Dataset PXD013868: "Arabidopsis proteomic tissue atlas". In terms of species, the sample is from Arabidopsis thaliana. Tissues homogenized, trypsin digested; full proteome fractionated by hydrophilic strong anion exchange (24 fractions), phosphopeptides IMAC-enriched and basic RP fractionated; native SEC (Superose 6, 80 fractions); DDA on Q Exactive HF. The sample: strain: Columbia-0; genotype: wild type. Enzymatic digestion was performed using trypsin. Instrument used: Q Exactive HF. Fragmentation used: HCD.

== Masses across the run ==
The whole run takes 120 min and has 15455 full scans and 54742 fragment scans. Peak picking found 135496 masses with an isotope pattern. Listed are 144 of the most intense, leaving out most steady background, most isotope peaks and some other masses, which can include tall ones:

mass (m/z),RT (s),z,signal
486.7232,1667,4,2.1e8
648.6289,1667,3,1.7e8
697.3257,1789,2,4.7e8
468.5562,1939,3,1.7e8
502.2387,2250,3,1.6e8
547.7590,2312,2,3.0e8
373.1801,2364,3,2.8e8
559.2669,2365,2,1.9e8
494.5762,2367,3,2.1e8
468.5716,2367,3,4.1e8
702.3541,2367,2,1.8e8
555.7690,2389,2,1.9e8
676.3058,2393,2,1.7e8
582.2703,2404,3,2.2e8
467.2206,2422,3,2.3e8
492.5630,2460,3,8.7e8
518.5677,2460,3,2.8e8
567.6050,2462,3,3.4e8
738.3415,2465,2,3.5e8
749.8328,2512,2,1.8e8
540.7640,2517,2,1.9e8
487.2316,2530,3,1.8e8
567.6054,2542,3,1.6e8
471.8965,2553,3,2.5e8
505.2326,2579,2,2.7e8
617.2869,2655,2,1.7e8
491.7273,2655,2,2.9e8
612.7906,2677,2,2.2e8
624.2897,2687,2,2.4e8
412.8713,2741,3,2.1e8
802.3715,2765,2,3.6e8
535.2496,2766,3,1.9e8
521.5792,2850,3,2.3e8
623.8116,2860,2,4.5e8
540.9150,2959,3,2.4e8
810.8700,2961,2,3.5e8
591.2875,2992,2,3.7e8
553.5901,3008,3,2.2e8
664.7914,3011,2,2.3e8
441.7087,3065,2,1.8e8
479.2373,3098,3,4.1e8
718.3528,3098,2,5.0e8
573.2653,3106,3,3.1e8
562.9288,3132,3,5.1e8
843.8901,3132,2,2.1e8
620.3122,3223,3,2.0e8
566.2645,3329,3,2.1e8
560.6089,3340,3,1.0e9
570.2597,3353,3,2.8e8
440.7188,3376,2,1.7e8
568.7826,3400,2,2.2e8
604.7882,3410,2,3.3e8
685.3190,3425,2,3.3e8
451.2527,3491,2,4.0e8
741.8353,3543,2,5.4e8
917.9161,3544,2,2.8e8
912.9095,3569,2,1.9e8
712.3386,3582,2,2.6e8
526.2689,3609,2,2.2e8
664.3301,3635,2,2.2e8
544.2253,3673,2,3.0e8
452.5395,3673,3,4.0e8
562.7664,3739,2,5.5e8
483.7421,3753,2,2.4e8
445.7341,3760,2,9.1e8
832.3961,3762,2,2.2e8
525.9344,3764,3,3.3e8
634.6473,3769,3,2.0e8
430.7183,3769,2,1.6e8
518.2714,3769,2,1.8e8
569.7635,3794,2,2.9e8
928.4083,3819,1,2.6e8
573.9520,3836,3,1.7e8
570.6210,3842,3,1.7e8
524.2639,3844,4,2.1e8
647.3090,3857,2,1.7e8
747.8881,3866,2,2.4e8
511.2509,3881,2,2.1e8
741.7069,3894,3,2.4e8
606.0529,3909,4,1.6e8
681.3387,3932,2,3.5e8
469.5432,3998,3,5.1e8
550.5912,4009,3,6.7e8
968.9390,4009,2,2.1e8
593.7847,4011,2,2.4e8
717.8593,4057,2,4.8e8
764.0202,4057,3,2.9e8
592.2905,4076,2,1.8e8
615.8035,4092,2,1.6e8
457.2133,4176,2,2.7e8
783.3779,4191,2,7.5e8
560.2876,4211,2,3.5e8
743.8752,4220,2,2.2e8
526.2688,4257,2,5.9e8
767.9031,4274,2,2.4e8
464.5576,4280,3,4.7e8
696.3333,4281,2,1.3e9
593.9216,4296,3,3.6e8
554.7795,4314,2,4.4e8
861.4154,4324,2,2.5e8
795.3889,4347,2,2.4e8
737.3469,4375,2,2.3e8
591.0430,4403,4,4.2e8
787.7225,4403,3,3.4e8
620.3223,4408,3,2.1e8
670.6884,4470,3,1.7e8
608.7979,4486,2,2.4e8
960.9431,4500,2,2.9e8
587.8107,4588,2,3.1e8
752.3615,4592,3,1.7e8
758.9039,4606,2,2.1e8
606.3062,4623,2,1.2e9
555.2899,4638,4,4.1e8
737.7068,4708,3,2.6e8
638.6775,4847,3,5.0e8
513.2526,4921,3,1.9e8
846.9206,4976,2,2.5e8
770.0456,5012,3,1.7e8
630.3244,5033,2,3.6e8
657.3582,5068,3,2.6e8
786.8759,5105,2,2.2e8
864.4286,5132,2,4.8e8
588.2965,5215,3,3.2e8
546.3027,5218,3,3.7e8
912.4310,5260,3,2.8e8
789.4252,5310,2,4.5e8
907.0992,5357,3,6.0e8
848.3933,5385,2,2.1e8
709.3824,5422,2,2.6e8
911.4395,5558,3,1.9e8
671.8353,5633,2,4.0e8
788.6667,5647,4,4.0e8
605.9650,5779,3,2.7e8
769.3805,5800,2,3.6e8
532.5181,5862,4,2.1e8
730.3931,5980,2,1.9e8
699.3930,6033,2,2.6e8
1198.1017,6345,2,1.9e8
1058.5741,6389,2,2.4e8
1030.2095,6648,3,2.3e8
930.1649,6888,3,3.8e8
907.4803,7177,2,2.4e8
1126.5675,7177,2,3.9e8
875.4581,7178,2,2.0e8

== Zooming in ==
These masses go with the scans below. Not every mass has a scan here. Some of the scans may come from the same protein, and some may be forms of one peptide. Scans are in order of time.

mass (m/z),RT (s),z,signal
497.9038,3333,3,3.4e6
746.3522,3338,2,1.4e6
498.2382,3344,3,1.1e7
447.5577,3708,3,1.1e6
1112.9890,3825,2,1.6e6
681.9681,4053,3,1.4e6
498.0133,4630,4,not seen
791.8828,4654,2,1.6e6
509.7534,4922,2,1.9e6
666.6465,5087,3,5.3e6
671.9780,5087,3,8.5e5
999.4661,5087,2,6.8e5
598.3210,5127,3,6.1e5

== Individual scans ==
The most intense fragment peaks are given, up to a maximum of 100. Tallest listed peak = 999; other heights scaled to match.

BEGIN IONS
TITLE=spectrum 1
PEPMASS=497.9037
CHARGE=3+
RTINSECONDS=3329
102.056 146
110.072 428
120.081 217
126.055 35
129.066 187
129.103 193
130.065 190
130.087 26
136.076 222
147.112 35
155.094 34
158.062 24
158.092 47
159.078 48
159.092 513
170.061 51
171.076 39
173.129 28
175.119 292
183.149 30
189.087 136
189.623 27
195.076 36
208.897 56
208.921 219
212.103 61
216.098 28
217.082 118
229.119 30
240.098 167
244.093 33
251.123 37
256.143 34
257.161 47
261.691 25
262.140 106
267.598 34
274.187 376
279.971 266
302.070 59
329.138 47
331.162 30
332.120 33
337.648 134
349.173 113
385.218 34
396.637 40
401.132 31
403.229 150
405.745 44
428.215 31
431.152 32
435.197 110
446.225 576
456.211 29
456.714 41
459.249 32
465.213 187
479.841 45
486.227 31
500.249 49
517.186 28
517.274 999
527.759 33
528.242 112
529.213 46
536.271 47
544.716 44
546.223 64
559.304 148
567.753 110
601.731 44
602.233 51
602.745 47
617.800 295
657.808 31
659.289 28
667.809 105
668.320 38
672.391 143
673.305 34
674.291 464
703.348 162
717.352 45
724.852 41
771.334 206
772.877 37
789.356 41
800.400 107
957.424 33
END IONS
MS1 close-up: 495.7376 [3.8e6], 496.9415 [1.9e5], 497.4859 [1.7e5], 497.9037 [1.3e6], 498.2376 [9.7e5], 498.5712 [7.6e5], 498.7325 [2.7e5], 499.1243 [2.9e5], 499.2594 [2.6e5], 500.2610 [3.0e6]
Plausible peptides:
- EQYRDPWNEVR - 0.99
From: hypothetical protein (At5g48370, A0A7G2FJ24)
Annotation: 102.056 = a1, 136.076 = immonium Y, 158.092 = y1-17, 159.092 = immonium W, 175.119 = y1, 216.098 = int. NE-28, 229.119 = int. EV, 240.098 = b2-18, 244.093 = int. NE, 257.161 = y2-17, 274.187 = y2, 337.648 = b5-18^2+, 385.218 = y3-18, 403.229 = y3, 435.197 = int. YRD, 500.249 = y4-17, 517.274 = y4, 527.759 = y8-17^2+, 536.271 = y8^2+, 617.800 = y9^2+, 659.289 = b10^2+, 674.291 = b5-18, 703.348 = y5, 771.334 = b6-18, 789.356 = b6, 800.400 = y6, 957.424 = b7-18

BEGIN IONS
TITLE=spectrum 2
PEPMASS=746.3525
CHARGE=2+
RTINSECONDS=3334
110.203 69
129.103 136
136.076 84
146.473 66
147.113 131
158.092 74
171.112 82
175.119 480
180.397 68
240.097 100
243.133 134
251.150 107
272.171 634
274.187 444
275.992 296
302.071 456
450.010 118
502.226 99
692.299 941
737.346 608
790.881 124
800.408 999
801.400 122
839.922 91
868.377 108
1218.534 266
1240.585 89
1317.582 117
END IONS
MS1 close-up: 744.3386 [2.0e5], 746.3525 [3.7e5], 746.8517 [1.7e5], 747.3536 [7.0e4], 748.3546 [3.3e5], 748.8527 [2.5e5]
Same neutral mass as scan 1, at another charge and at about the same time. Recurring here: scan 1's y1, y2 and y6.
Plausible peptides:
- EQYRDPWNEVR - 0.90
From: hypothetical protein (At5g48370, A0A7G2FJ24)
Annotation: 136.076 = immonium Y, 158.092 = y1-17, 175.119 = y1, 240.097 = b2-18, 274.187 = y2, 692.299 = b5, 737.346 = parent-18^2+, 800.408 = y6, 1317.582 = b10

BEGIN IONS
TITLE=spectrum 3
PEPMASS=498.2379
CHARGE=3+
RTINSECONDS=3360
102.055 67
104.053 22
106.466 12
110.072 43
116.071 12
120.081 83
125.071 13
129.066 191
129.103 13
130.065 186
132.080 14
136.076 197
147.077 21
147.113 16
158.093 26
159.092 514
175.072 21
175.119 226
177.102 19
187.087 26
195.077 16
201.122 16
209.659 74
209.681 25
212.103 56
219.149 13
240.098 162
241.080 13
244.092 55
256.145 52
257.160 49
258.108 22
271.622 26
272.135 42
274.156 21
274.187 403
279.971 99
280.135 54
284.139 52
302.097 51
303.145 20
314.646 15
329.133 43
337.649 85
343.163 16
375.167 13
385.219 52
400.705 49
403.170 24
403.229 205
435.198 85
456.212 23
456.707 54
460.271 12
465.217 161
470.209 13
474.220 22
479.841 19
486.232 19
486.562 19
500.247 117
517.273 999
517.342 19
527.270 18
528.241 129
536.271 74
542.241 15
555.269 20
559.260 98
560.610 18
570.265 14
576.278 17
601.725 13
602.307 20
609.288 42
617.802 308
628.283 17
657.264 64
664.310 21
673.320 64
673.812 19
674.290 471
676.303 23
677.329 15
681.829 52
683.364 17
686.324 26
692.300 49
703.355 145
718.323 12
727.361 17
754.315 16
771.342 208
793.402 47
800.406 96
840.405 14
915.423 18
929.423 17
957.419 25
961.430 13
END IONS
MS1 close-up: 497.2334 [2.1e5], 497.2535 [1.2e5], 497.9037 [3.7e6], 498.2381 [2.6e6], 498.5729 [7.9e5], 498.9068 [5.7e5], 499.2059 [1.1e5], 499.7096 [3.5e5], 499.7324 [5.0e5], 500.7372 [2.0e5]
Plausible peptides:
- EQYRDPWNEVR picked at isotope +1 - 0.99
From: hypothetical protein (At5g48370, A0A7G2FJ24)
Annotation: 102.055 = a1, 136.076 = immonium Y, 158.093 = y1-17, 159.092 = immonium W, 175.119 = y1, 240.098 = b2-18, 241.080 = b2-17, 244.092 = int. NE, 256.145 = int. PW-28, 257.160 = y2-17, 258.108 = b2, 272.135 = int. RD, 274.187 = y2, 280.135 = b4-18^2+, 284.139 = int. PW, 337.649 = b5-18^2+, 343.163 = int. NEV, 385.219 = y3-18, 400.705 = y6^2+, 403.229 = y3, 435.198 = int. YRD, 500.247 = y4-17, 517.273 = y4, 527.270 = y8-18^2+, 536.271 = y8^2+, 555.269 = int. RDPW, 559.260 = b4-18, 609.288 = y9-17^2+, 617.802 = y9^2+, 673.320 = y10-17^2+, 674.290 = b5-18, 681.829 = y10^2+, 686.324 = y5-17, 692.300 = b5, 703.355 = y5, 771.342 = b6-18, 800.406 = y6, 915.423 = y7, 957.419 = b7-18

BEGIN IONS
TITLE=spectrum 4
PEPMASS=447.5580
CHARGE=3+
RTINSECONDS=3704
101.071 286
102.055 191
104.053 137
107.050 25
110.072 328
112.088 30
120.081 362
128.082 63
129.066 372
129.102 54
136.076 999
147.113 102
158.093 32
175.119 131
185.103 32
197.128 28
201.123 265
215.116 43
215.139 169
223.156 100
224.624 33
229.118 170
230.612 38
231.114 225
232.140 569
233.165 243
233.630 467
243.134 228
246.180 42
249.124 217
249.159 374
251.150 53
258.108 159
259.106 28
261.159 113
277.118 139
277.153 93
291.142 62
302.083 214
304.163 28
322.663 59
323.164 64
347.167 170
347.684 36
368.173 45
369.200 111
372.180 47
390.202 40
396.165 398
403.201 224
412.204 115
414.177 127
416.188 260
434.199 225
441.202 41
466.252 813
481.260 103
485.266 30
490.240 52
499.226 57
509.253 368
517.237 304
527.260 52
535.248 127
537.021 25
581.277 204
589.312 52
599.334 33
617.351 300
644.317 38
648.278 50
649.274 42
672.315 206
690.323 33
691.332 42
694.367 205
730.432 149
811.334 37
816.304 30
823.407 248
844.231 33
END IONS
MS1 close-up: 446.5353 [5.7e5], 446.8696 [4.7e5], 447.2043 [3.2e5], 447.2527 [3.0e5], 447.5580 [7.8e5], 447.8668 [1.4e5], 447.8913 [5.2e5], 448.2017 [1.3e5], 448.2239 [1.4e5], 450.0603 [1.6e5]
Plausible peptides:
- GAEFIEIDPHGR - 0.99
From: PHD-finger and DNA binding domain-containing protein (At5g12400, F4K0Y2)
Annotation: 101.071 = a2, 102.055 = immonium E, 110.072 = immonium H, 112.088 = immonium R-17, 120.081 = immonium F, 129.066 = b2, 158.093 = y1-17, 175.119 = y1, 185.103 = y3^2+, 215.116 = y2-17, 232.140 = y2, 233.630 = y4^2+, 258.108 = b3, 291.142 = y5^2+, 347.684 = y6^2+, 369.200 = y3, 390.202 = int. EFI, 403.201 = y7-18^2+, 412.204 = y7^2+, 466.252 = y4, 581.277 = y5, 694.367 = y6, 823.407 = y7

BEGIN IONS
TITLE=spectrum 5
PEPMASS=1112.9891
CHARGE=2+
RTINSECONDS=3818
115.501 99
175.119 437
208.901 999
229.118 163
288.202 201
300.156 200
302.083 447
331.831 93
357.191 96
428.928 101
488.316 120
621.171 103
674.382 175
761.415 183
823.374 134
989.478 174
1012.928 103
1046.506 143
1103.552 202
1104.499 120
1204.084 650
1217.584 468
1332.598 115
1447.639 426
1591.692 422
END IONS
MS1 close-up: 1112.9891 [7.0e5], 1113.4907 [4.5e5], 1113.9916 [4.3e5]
Plausible peptides:
- ISGDGGFGSDDGGGGGGGGSGESILR - 0.90
From: Chromo domain-containing protein LHP1 (LHP1, Q946J8)
Annotation: 175.119 = y1, 288.202 = y2, 488.316 = y4, 674.382 = y6, 761.415 = y7, 1012.928 = y24^2+, 1103.552 = y13, 1217.584 = y15, 1447.639 = y17, 1591.692 = y19

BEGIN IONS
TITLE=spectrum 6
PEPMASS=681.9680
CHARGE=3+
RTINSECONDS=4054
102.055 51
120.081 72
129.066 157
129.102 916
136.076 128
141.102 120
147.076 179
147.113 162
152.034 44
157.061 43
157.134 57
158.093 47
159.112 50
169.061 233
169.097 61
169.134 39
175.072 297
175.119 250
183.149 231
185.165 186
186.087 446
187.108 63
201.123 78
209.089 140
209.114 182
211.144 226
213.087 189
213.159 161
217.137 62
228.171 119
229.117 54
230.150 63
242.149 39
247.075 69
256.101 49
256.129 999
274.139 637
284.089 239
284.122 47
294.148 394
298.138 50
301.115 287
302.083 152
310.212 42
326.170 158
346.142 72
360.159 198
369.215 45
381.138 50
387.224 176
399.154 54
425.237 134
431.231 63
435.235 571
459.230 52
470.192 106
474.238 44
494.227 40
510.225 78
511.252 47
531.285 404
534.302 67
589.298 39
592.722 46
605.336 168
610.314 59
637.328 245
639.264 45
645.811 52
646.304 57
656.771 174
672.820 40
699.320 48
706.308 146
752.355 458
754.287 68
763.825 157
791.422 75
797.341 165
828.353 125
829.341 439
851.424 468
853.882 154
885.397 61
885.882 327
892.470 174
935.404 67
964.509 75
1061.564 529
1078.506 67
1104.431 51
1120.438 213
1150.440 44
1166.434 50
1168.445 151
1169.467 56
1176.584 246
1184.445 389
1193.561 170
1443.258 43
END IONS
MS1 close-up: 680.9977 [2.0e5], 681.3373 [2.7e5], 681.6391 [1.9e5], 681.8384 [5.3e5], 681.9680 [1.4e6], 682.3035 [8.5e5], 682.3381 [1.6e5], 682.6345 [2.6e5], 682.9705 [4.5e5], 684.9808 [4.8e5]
Plausible peptides:
- SSVLMDVKPW[Dioxidation]DDETDM[Oxidation]K - 0.85
- none of these - 0.15
From: Elongation factor 1-beta 2 (At5g19510, Q9SCX3)
Annotation: 102.055 = immonium E, 129.102 = y1-18, 147.076 = a2, 147.113 = y1, 157.061 = b2-18, 175.072 = b2, 230.150 = y2-64, 256.129 = b3-18, 274.139 = b3, 294.148 = y2, 346.142 = int. MDV, 360.159 = int. LMD, 369.215 = b4-18, 387.224 = b4, 431.231 = int. SVLM, 459.230 = int. VLMD, 474.238 = int. MDVK, 510.225 = y4, 592.722 = y9^2+, 639.264 = y5, 645.811 = b11^2+, 656.771 = y10^2+, 706.308 = y11^2+, 754.287 = y6, 763.825 = y12^2+, 797.341 = y13-64^2+, 829.341 = y13^2+, 853.882 = y14-64^2+, 885.882 = y14^2+, 935.404 = y15^2+, 1120.438 = y9-64, 1166.434 = y9-18, 1184.445 = y9

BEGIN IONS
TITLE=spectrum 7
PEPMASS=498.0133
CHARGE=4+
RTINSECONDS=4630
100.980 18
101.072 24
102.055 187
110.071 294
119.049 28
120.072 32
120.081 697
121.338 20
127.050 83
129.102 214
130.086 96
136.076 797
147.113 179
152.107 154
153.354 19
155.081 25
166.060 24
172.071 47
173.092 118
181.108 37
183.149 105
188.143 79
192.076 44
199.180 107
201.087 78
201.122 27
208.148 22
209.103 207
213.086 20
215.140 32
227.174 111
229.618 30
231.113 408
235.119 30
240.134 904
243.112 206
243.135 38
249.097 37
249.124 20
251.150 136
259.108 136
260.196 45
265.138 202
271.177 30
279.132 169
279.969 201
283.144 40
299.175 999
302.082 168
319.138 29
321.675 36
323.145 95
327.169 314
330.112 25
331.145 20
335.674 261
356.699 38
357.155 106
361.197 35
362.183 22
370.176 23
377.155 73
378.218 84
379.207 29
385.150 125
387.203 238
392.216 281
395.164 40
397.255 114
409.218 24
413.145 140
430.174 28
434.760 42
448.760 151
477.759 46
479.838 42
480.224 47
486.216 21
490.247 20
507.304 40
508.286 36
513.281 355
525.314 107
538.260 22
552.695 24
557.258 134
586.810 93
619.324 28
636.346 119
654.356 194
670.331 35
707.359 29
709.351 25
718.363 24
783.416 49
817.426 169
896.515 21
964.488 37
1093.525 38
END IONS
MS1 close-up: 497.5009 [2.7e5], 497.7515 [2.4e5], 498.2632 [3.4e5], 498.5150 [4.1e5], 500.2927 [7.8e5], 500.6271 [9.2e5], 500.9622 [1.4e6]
Plausible peptides:
- AHNPHLLIEFYEQHLK - 0.99
From: Chromo domain-containing protein LHP1 (LHP1, Q946J8)
Annotation: 101.072 = immonium Q, 102.055 = immonium E, 110.071 = immonium H, 120.081 = immonium F, 129.102 = y1-18, 130.086 = y1-17, 136.076 = immonium Y, 147.113 = y1, 181.108 = a2, 199.180 = int. LL-28, 209.103 = b2, 215.140 = int. IE-28, 227.174 = int. LL, 235.119 = int. PH, 243.135 = int. IE, 251.150 = int. HL, 260.196 = y2, 279.132 = b5^2+, 323.145 = b3, 335.674 = b6^2+, 377.155 = int. EQH-18, 379.207 = int. QHL, 392.216 = b7^2+, 395.164 = int. EQH, 397.255 = y3, 409.218 = y6^2+, 448.760 = b8^2+, 507.304 = y4-18, 508.286 = y4-17, 513.281 = b9^2+, 525.314 = y4, 538.260 = y8-18^2+, 557.258 = b5, 586.810 = b10^2+, 636.346 = y5-18, 654.356 = y5, 783.416 = b7, 817.426 = y6, 896.515 = b8, 964.488 = y7, 1093.525 = y8

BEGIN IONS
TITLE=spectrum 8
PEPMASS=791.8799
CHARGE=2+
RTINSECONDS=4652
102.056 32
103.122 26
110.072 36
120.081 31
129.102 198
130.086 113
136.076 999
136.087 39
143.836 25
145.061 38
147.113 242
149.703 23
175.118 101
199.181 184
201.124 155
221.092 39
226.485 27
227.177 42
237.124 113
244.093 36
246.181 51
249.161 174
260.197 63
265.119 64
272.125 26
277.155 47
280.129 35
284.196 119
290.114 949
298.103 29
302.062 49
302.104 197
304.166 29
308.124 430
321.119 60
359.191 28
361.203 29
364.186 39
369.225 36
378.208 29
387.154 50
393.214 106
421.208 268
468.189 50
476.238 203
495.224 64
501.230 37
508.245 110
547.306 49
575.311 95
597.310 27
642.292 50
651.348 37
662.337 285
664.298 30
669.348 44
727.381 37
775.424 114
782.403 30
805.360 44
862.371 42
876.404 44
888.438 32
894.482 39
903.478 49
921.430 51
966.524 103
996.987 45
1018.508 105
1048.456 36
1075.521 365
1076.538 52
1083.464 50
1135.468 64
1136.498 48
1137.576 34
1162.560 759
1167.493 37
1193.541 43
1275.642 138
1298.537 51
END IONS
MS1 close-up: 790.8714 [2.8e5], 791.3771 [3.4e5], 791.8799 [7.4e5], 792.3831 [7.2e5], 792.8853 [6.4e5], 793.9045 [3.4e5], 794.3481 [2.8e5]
Plausible peptides:
- [Carbamyl]-TYISGDQLSVDDVK - 0.90
From: Elongation factor 1-beta 2 (At5g19510, Q9SCX3) (or a close relative)
Annotation: 129.102 = y1-18, 130.086 = y1-17, 136.076 = immonium Y, 145.061 = b1, 147.113 = y1, 201.124 = int. IS, 244.093 = int. DQ, 246.181 = y2, 249.161 = int. YI-28, 277.155 = int. YI, 280.129 = a2, 290.114 = b2-18, 308.124 = b2, 361.203 = y3, 364.186 = int. YIS, 393.214 = a3, 421.208 = b3, 476.238 = y4, 508.245 = b4, 662.337 = y6, 775.424 = y7, 903.478 = y8, 921.430 = b8, 1018.508 = y9, 1075.521 = y10, 1162.560 = y11, 1275.642 = y12

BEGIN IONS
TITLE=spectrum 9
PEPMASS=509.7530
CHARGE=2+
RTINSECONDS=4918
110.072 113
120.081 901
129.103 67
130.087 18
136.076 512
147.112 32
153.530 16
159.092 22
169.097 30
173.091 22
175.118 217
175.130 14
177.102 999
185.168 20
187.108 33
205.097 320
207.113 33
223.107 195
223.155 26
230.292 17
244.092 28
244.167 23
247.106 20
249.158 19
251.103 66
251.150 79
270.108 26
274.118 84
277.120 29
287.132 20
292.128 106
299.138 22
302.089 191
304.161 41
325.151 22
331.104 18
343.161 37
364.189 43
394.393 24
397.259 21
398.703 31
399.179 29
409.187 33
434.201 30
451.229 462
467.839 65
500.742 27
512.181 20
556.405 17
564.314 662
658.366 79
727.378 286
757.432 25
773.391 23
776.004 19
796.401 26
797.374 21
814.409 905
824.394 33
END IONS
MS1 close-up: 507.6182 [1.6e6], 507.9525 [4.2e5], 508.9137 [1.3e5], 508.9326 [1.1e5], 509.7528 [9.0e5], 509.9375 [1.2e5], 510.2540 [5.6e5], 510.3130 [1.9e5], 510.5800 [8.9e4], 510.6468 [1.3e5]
Plausible peptides:
- GFSYLFER - 0.99
From: PHD-finger and DNA binding domain-containing protein (At5g12400, F4K0Y2)
Annotation: 120.081 = immonium F, 136.076 = immonium Y, 175.118 = y1, 177.102 = a2, 205.097 = b2, 223.107 = int. SY-28, 251.103 = int. SY, 274.118 = b3-18, 277.120 = int. FE, 287.132 = y2-17, 292.128 = b3, 304.161 = y2, 364.189 = y5^2+, 398.703 = y6-18^2+, 434.201 = y3-17, 451.229 = y3, 500.742 = parent-18^2+, 564.314 = y4, 727.378 = y5, 796.401 = y6-18, 797.374 = y6-17, 814.409 = y6

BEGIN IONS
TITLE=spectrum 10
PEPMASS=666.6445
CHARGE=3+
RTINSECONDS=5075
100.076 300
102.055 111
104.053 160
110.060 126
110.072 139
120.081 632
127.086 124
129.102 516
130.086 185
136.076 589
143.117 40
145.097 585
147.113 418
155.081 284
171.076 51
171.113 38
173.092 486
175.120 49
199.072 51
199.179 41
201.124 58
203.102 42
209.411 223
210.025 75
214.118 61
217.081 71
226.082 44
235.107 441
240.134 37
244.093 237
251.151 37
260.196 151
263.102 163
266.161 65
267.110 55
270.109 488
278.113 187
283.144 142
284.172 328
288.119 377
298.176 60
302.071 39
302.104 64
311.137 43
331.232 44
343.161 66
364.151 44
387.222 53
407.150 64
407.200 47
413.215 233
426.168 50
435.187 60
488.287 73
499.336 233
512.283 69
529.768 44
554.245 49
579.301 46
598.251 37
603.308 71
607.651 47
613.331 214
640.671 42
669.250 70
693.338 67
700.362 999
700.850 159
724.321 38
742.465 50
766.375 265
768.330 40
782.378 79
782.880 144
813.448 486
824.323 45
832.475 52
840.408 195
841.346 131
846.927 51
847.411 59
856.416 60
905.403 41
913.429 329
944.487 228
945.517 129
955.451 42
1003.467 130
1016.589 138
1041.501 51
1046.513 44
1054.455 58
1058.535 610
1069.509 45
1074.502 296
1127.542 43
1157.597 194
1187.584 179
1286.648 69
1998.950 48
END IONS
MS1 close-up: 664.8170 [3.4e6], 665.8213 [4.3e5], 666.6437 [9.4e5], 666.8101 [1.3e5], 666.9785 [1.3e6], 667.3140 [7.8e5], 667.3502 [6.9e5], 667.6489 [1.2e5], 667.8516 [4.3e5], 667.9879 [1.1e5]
Plausible peptides:
- ATDFYNEVNMISTVEHK - 0.99
From: Cysteine-rich receptor-like protein kinase 2 (CRK2, Q9CAL3)
Annotation: 102.055 = immonium E, 104.053 = immonium M, 110.072 = immonium H, 120.081 = immonium F, 129.102 = y1-18, 130.086 = y1-17, 136.076 = immonium Y, 145.097 = a2, 147.113 = y1, 155.081 = b2-18, 173.092 = b2, 199.072 = int. TD-18, 201.124 = int. IS, 214.118 = int. VN, 217.081 = int. TD, 226.082 = int. NE-18, 235.107 = int. DF-28, 244.093 = int. NE, 263.102 = int. DF, 266.161 = y2-18, 267.110 = int. EH, 270.109 = b3-18, 278.113 = int. YN, 283.144 = int. FY-28, 284.172 = y2, 288.119 = b3, 311.137 = int. FY, 343.161 = int. NEV, 364.151 = int. TDF, 413.215 = y3, 426.168 = int. DFY, 435.187 = b4, 512.283 = y4, 529.768 = y9^2+, 579.301 = y10^2+, 598.251 = b5, 613.331 = y5, 700.362 = y6, 700.850 = y12^2+, 782.378 = y13^2+, 782.880 = y13^2+ 13C, 813.448 = y7, 913.429 = y15^2+, 944.487 = y8, 1041.501 = y9-17, 1054.455 = b9, 1058.535 = y9, 1157.597 = y10, 1286.648 = y11
Likely also present: RYLEMFYALK (2+, m/z 667.35): 260.196 = y2, 331.232 = y3, 693.338 = b5, 840.408 = b6, 1003.467 = b7, 1074.502 = b8

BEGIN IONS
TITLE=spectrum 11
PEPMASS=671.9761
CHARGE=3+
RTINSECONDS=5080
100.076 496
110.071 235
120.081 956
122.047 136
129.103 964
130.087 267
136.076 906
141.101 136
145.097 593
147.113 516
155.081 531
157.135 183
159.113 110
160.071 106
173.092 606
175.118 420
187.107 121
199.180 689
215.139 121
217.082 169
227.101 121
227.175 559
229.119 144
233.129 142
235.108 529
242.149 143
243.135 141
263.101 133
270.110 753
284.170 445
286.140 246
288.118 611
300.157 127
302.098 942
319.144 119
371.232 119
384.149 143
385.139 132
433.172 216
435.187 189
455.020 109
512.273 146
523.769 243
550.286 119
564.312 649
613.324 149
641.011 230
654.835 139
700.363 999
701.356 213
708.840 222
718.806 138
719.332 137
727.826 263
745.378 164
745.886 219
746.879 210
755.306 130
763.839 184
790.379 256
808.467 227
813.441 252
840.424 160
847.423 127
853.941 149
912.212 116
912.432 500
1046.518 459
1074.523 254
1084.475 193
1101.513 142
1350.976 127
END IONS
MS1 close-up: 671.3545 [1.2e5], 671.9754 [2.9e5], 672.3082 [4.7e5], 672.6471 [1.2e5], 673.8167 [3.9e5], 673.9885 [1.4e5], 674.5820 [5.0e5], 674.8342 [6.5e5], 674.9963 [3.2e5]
Compared with scan 10, this peptide measures about 15.99 Da heavier. Shared peaks include scan 10's b3, b4, y1, y2, y4, y5, y6 and y7. Shifted by that mass, divided by the ion's charge: scan 10's y9 to 1074.523, y12^2+ to 708.840, y13^2+ to 790.379.
Plausible peptides:
- ATDFYNEVNM[Oxidation]ISTVEHK - 0.99
From: Cysteine-rich receptor-like protein kinase 2 (CRK2, Q9CAL3)
Annotation: 110.071 = immonium H, 120.081 = immonium F, 129.103 = y1-18, 130.087 = y1-17, 136.076 = immonium Y, 145.097 = a2, 147.113 = y1, 155.081 = b2-18, 173.092 = b2, 217.082 = int. TD, 229.119 = int. EV, 235.108 = int. DF-28, 263.101 = int. DF, 270.110 = b3-18, 284.170 = y2, 288.118 = b3, 435.187 = b4, 512.273 = y4, 613.324 = y5, 700.363 = y6, 708.840 = y12^2+, 790.379 = y13^2+, 813.441 = y7, 1074.523 = y9

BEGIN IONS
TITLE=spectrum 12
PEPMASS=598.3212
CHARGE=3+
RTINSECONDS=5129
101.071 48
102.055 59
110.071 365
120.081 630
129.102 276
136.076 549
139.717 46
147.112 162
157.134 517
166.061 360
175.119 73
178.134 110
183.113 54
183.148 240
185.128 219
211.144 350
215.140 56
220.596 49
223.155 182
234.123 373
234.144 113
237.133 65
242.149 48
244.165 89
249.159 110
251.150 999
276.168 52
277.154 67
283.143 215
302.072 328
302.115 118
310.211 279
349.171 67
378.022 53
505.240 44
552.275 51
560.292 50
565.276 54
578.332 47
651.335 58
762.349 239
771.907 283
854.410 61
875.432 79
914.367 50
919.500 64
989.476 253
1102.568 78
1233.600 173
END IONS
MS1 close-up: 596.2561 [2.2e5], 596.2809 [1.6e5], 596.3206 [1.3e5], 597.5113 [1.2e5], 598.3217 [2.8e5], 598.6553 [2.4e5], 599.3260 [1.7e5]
Plausible peptides:
- LHPLVMLNISDHFTR - 0.99
From: COP9 signalosome complex subunit 6b (CSN6B, Q8W1P0)
Annotation: 110.071 = immonium H, 120.081 = immonium F, 175.119 = y1, 223.155 = a2, 251.150 = b2, 276.168 = y2, 310.211 = int. PLV, 560.292 = y4, 762.349 = y6, 771.907 = y13^2+, 875.432 = y7, 989.476 = y8, 1102.568 = y9, 1233.600 = y10

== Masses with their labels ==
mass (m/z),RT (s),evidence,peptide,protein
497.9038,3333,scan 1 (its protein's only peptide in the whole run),EQYRDPWNEVR,hypothetical protein (A0A7G2FJ24) (rests on one peptide)
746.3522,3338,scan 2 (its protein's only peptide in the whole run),EQYRDPWNEVR,hypothetical protein (A0A7G2FJ24) (rests on one peptide)
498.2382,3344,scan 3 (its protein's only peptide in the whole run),EQYRDPWNEVR picked at isotope +1,hypothetical protein (A0A7G2FJ24) (rests on one peptide)
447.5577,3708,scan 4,GAEFIEIDPHGR,PHD-finger and DNA binding domain-containing protein (F4K0Y2)
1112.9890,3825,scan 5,ISGDGGFGSDDGGGGGGGGSGESILR,LHP1
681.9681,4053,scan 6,SSVLMDVKPW[Dioxidation]DDETDM[Oxidation]K,At5g19510
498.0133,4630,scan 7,AHNPHLLIEFYEQHLK,LHP1
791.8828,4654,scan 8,[Carbamyl]-TYISGDQLSVDDVK,At5g19510 (or a close relative)
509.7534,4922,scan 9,GFSYLFER,PHD-finger and DNA binding domain-containing protein (F4K0Y2)
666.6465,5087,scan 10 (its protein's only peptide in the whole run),ATDFYNEVNMISTVEHK,CRK2 (rests on one peptide)
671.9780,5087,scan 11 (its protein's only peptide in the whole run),ATDFYNEVNM[Oxidation]ISTVEHK,CRK2 (rests on one peptide)
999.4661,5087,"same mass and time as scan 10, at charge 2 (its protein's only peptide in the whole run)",ATDFYNEVNMISTVEHK,CRK2 (rests on one peptide)
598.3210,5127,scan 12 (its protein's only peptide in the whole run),LHPLVMLNISDHFTR,CSN6B (rests on one peptide)

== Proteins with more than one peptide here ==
- Scans 4 and 9: 2 peptides of PHD-finger and DNA binding domain-containing protein (At5g12400, F4K0Y2). These scans cover residues 669-680 and 1309-1316 of its 1602 residues.
- Scans 5 and 7: 2 peptides of Chromo domain-containing protein LHP1 (LHP1, Q946J8). These scans cover residues 34-59 and 425-440 of its 445 residues.
- Scans 6 and 8: 2 peptides of Elongation factor 1-beta 2 (At5g19510, Q9SCX3). These scans cover residues 25-38 and 136-152 of its 224 residues. 1 of the peptides could also come from a close relative.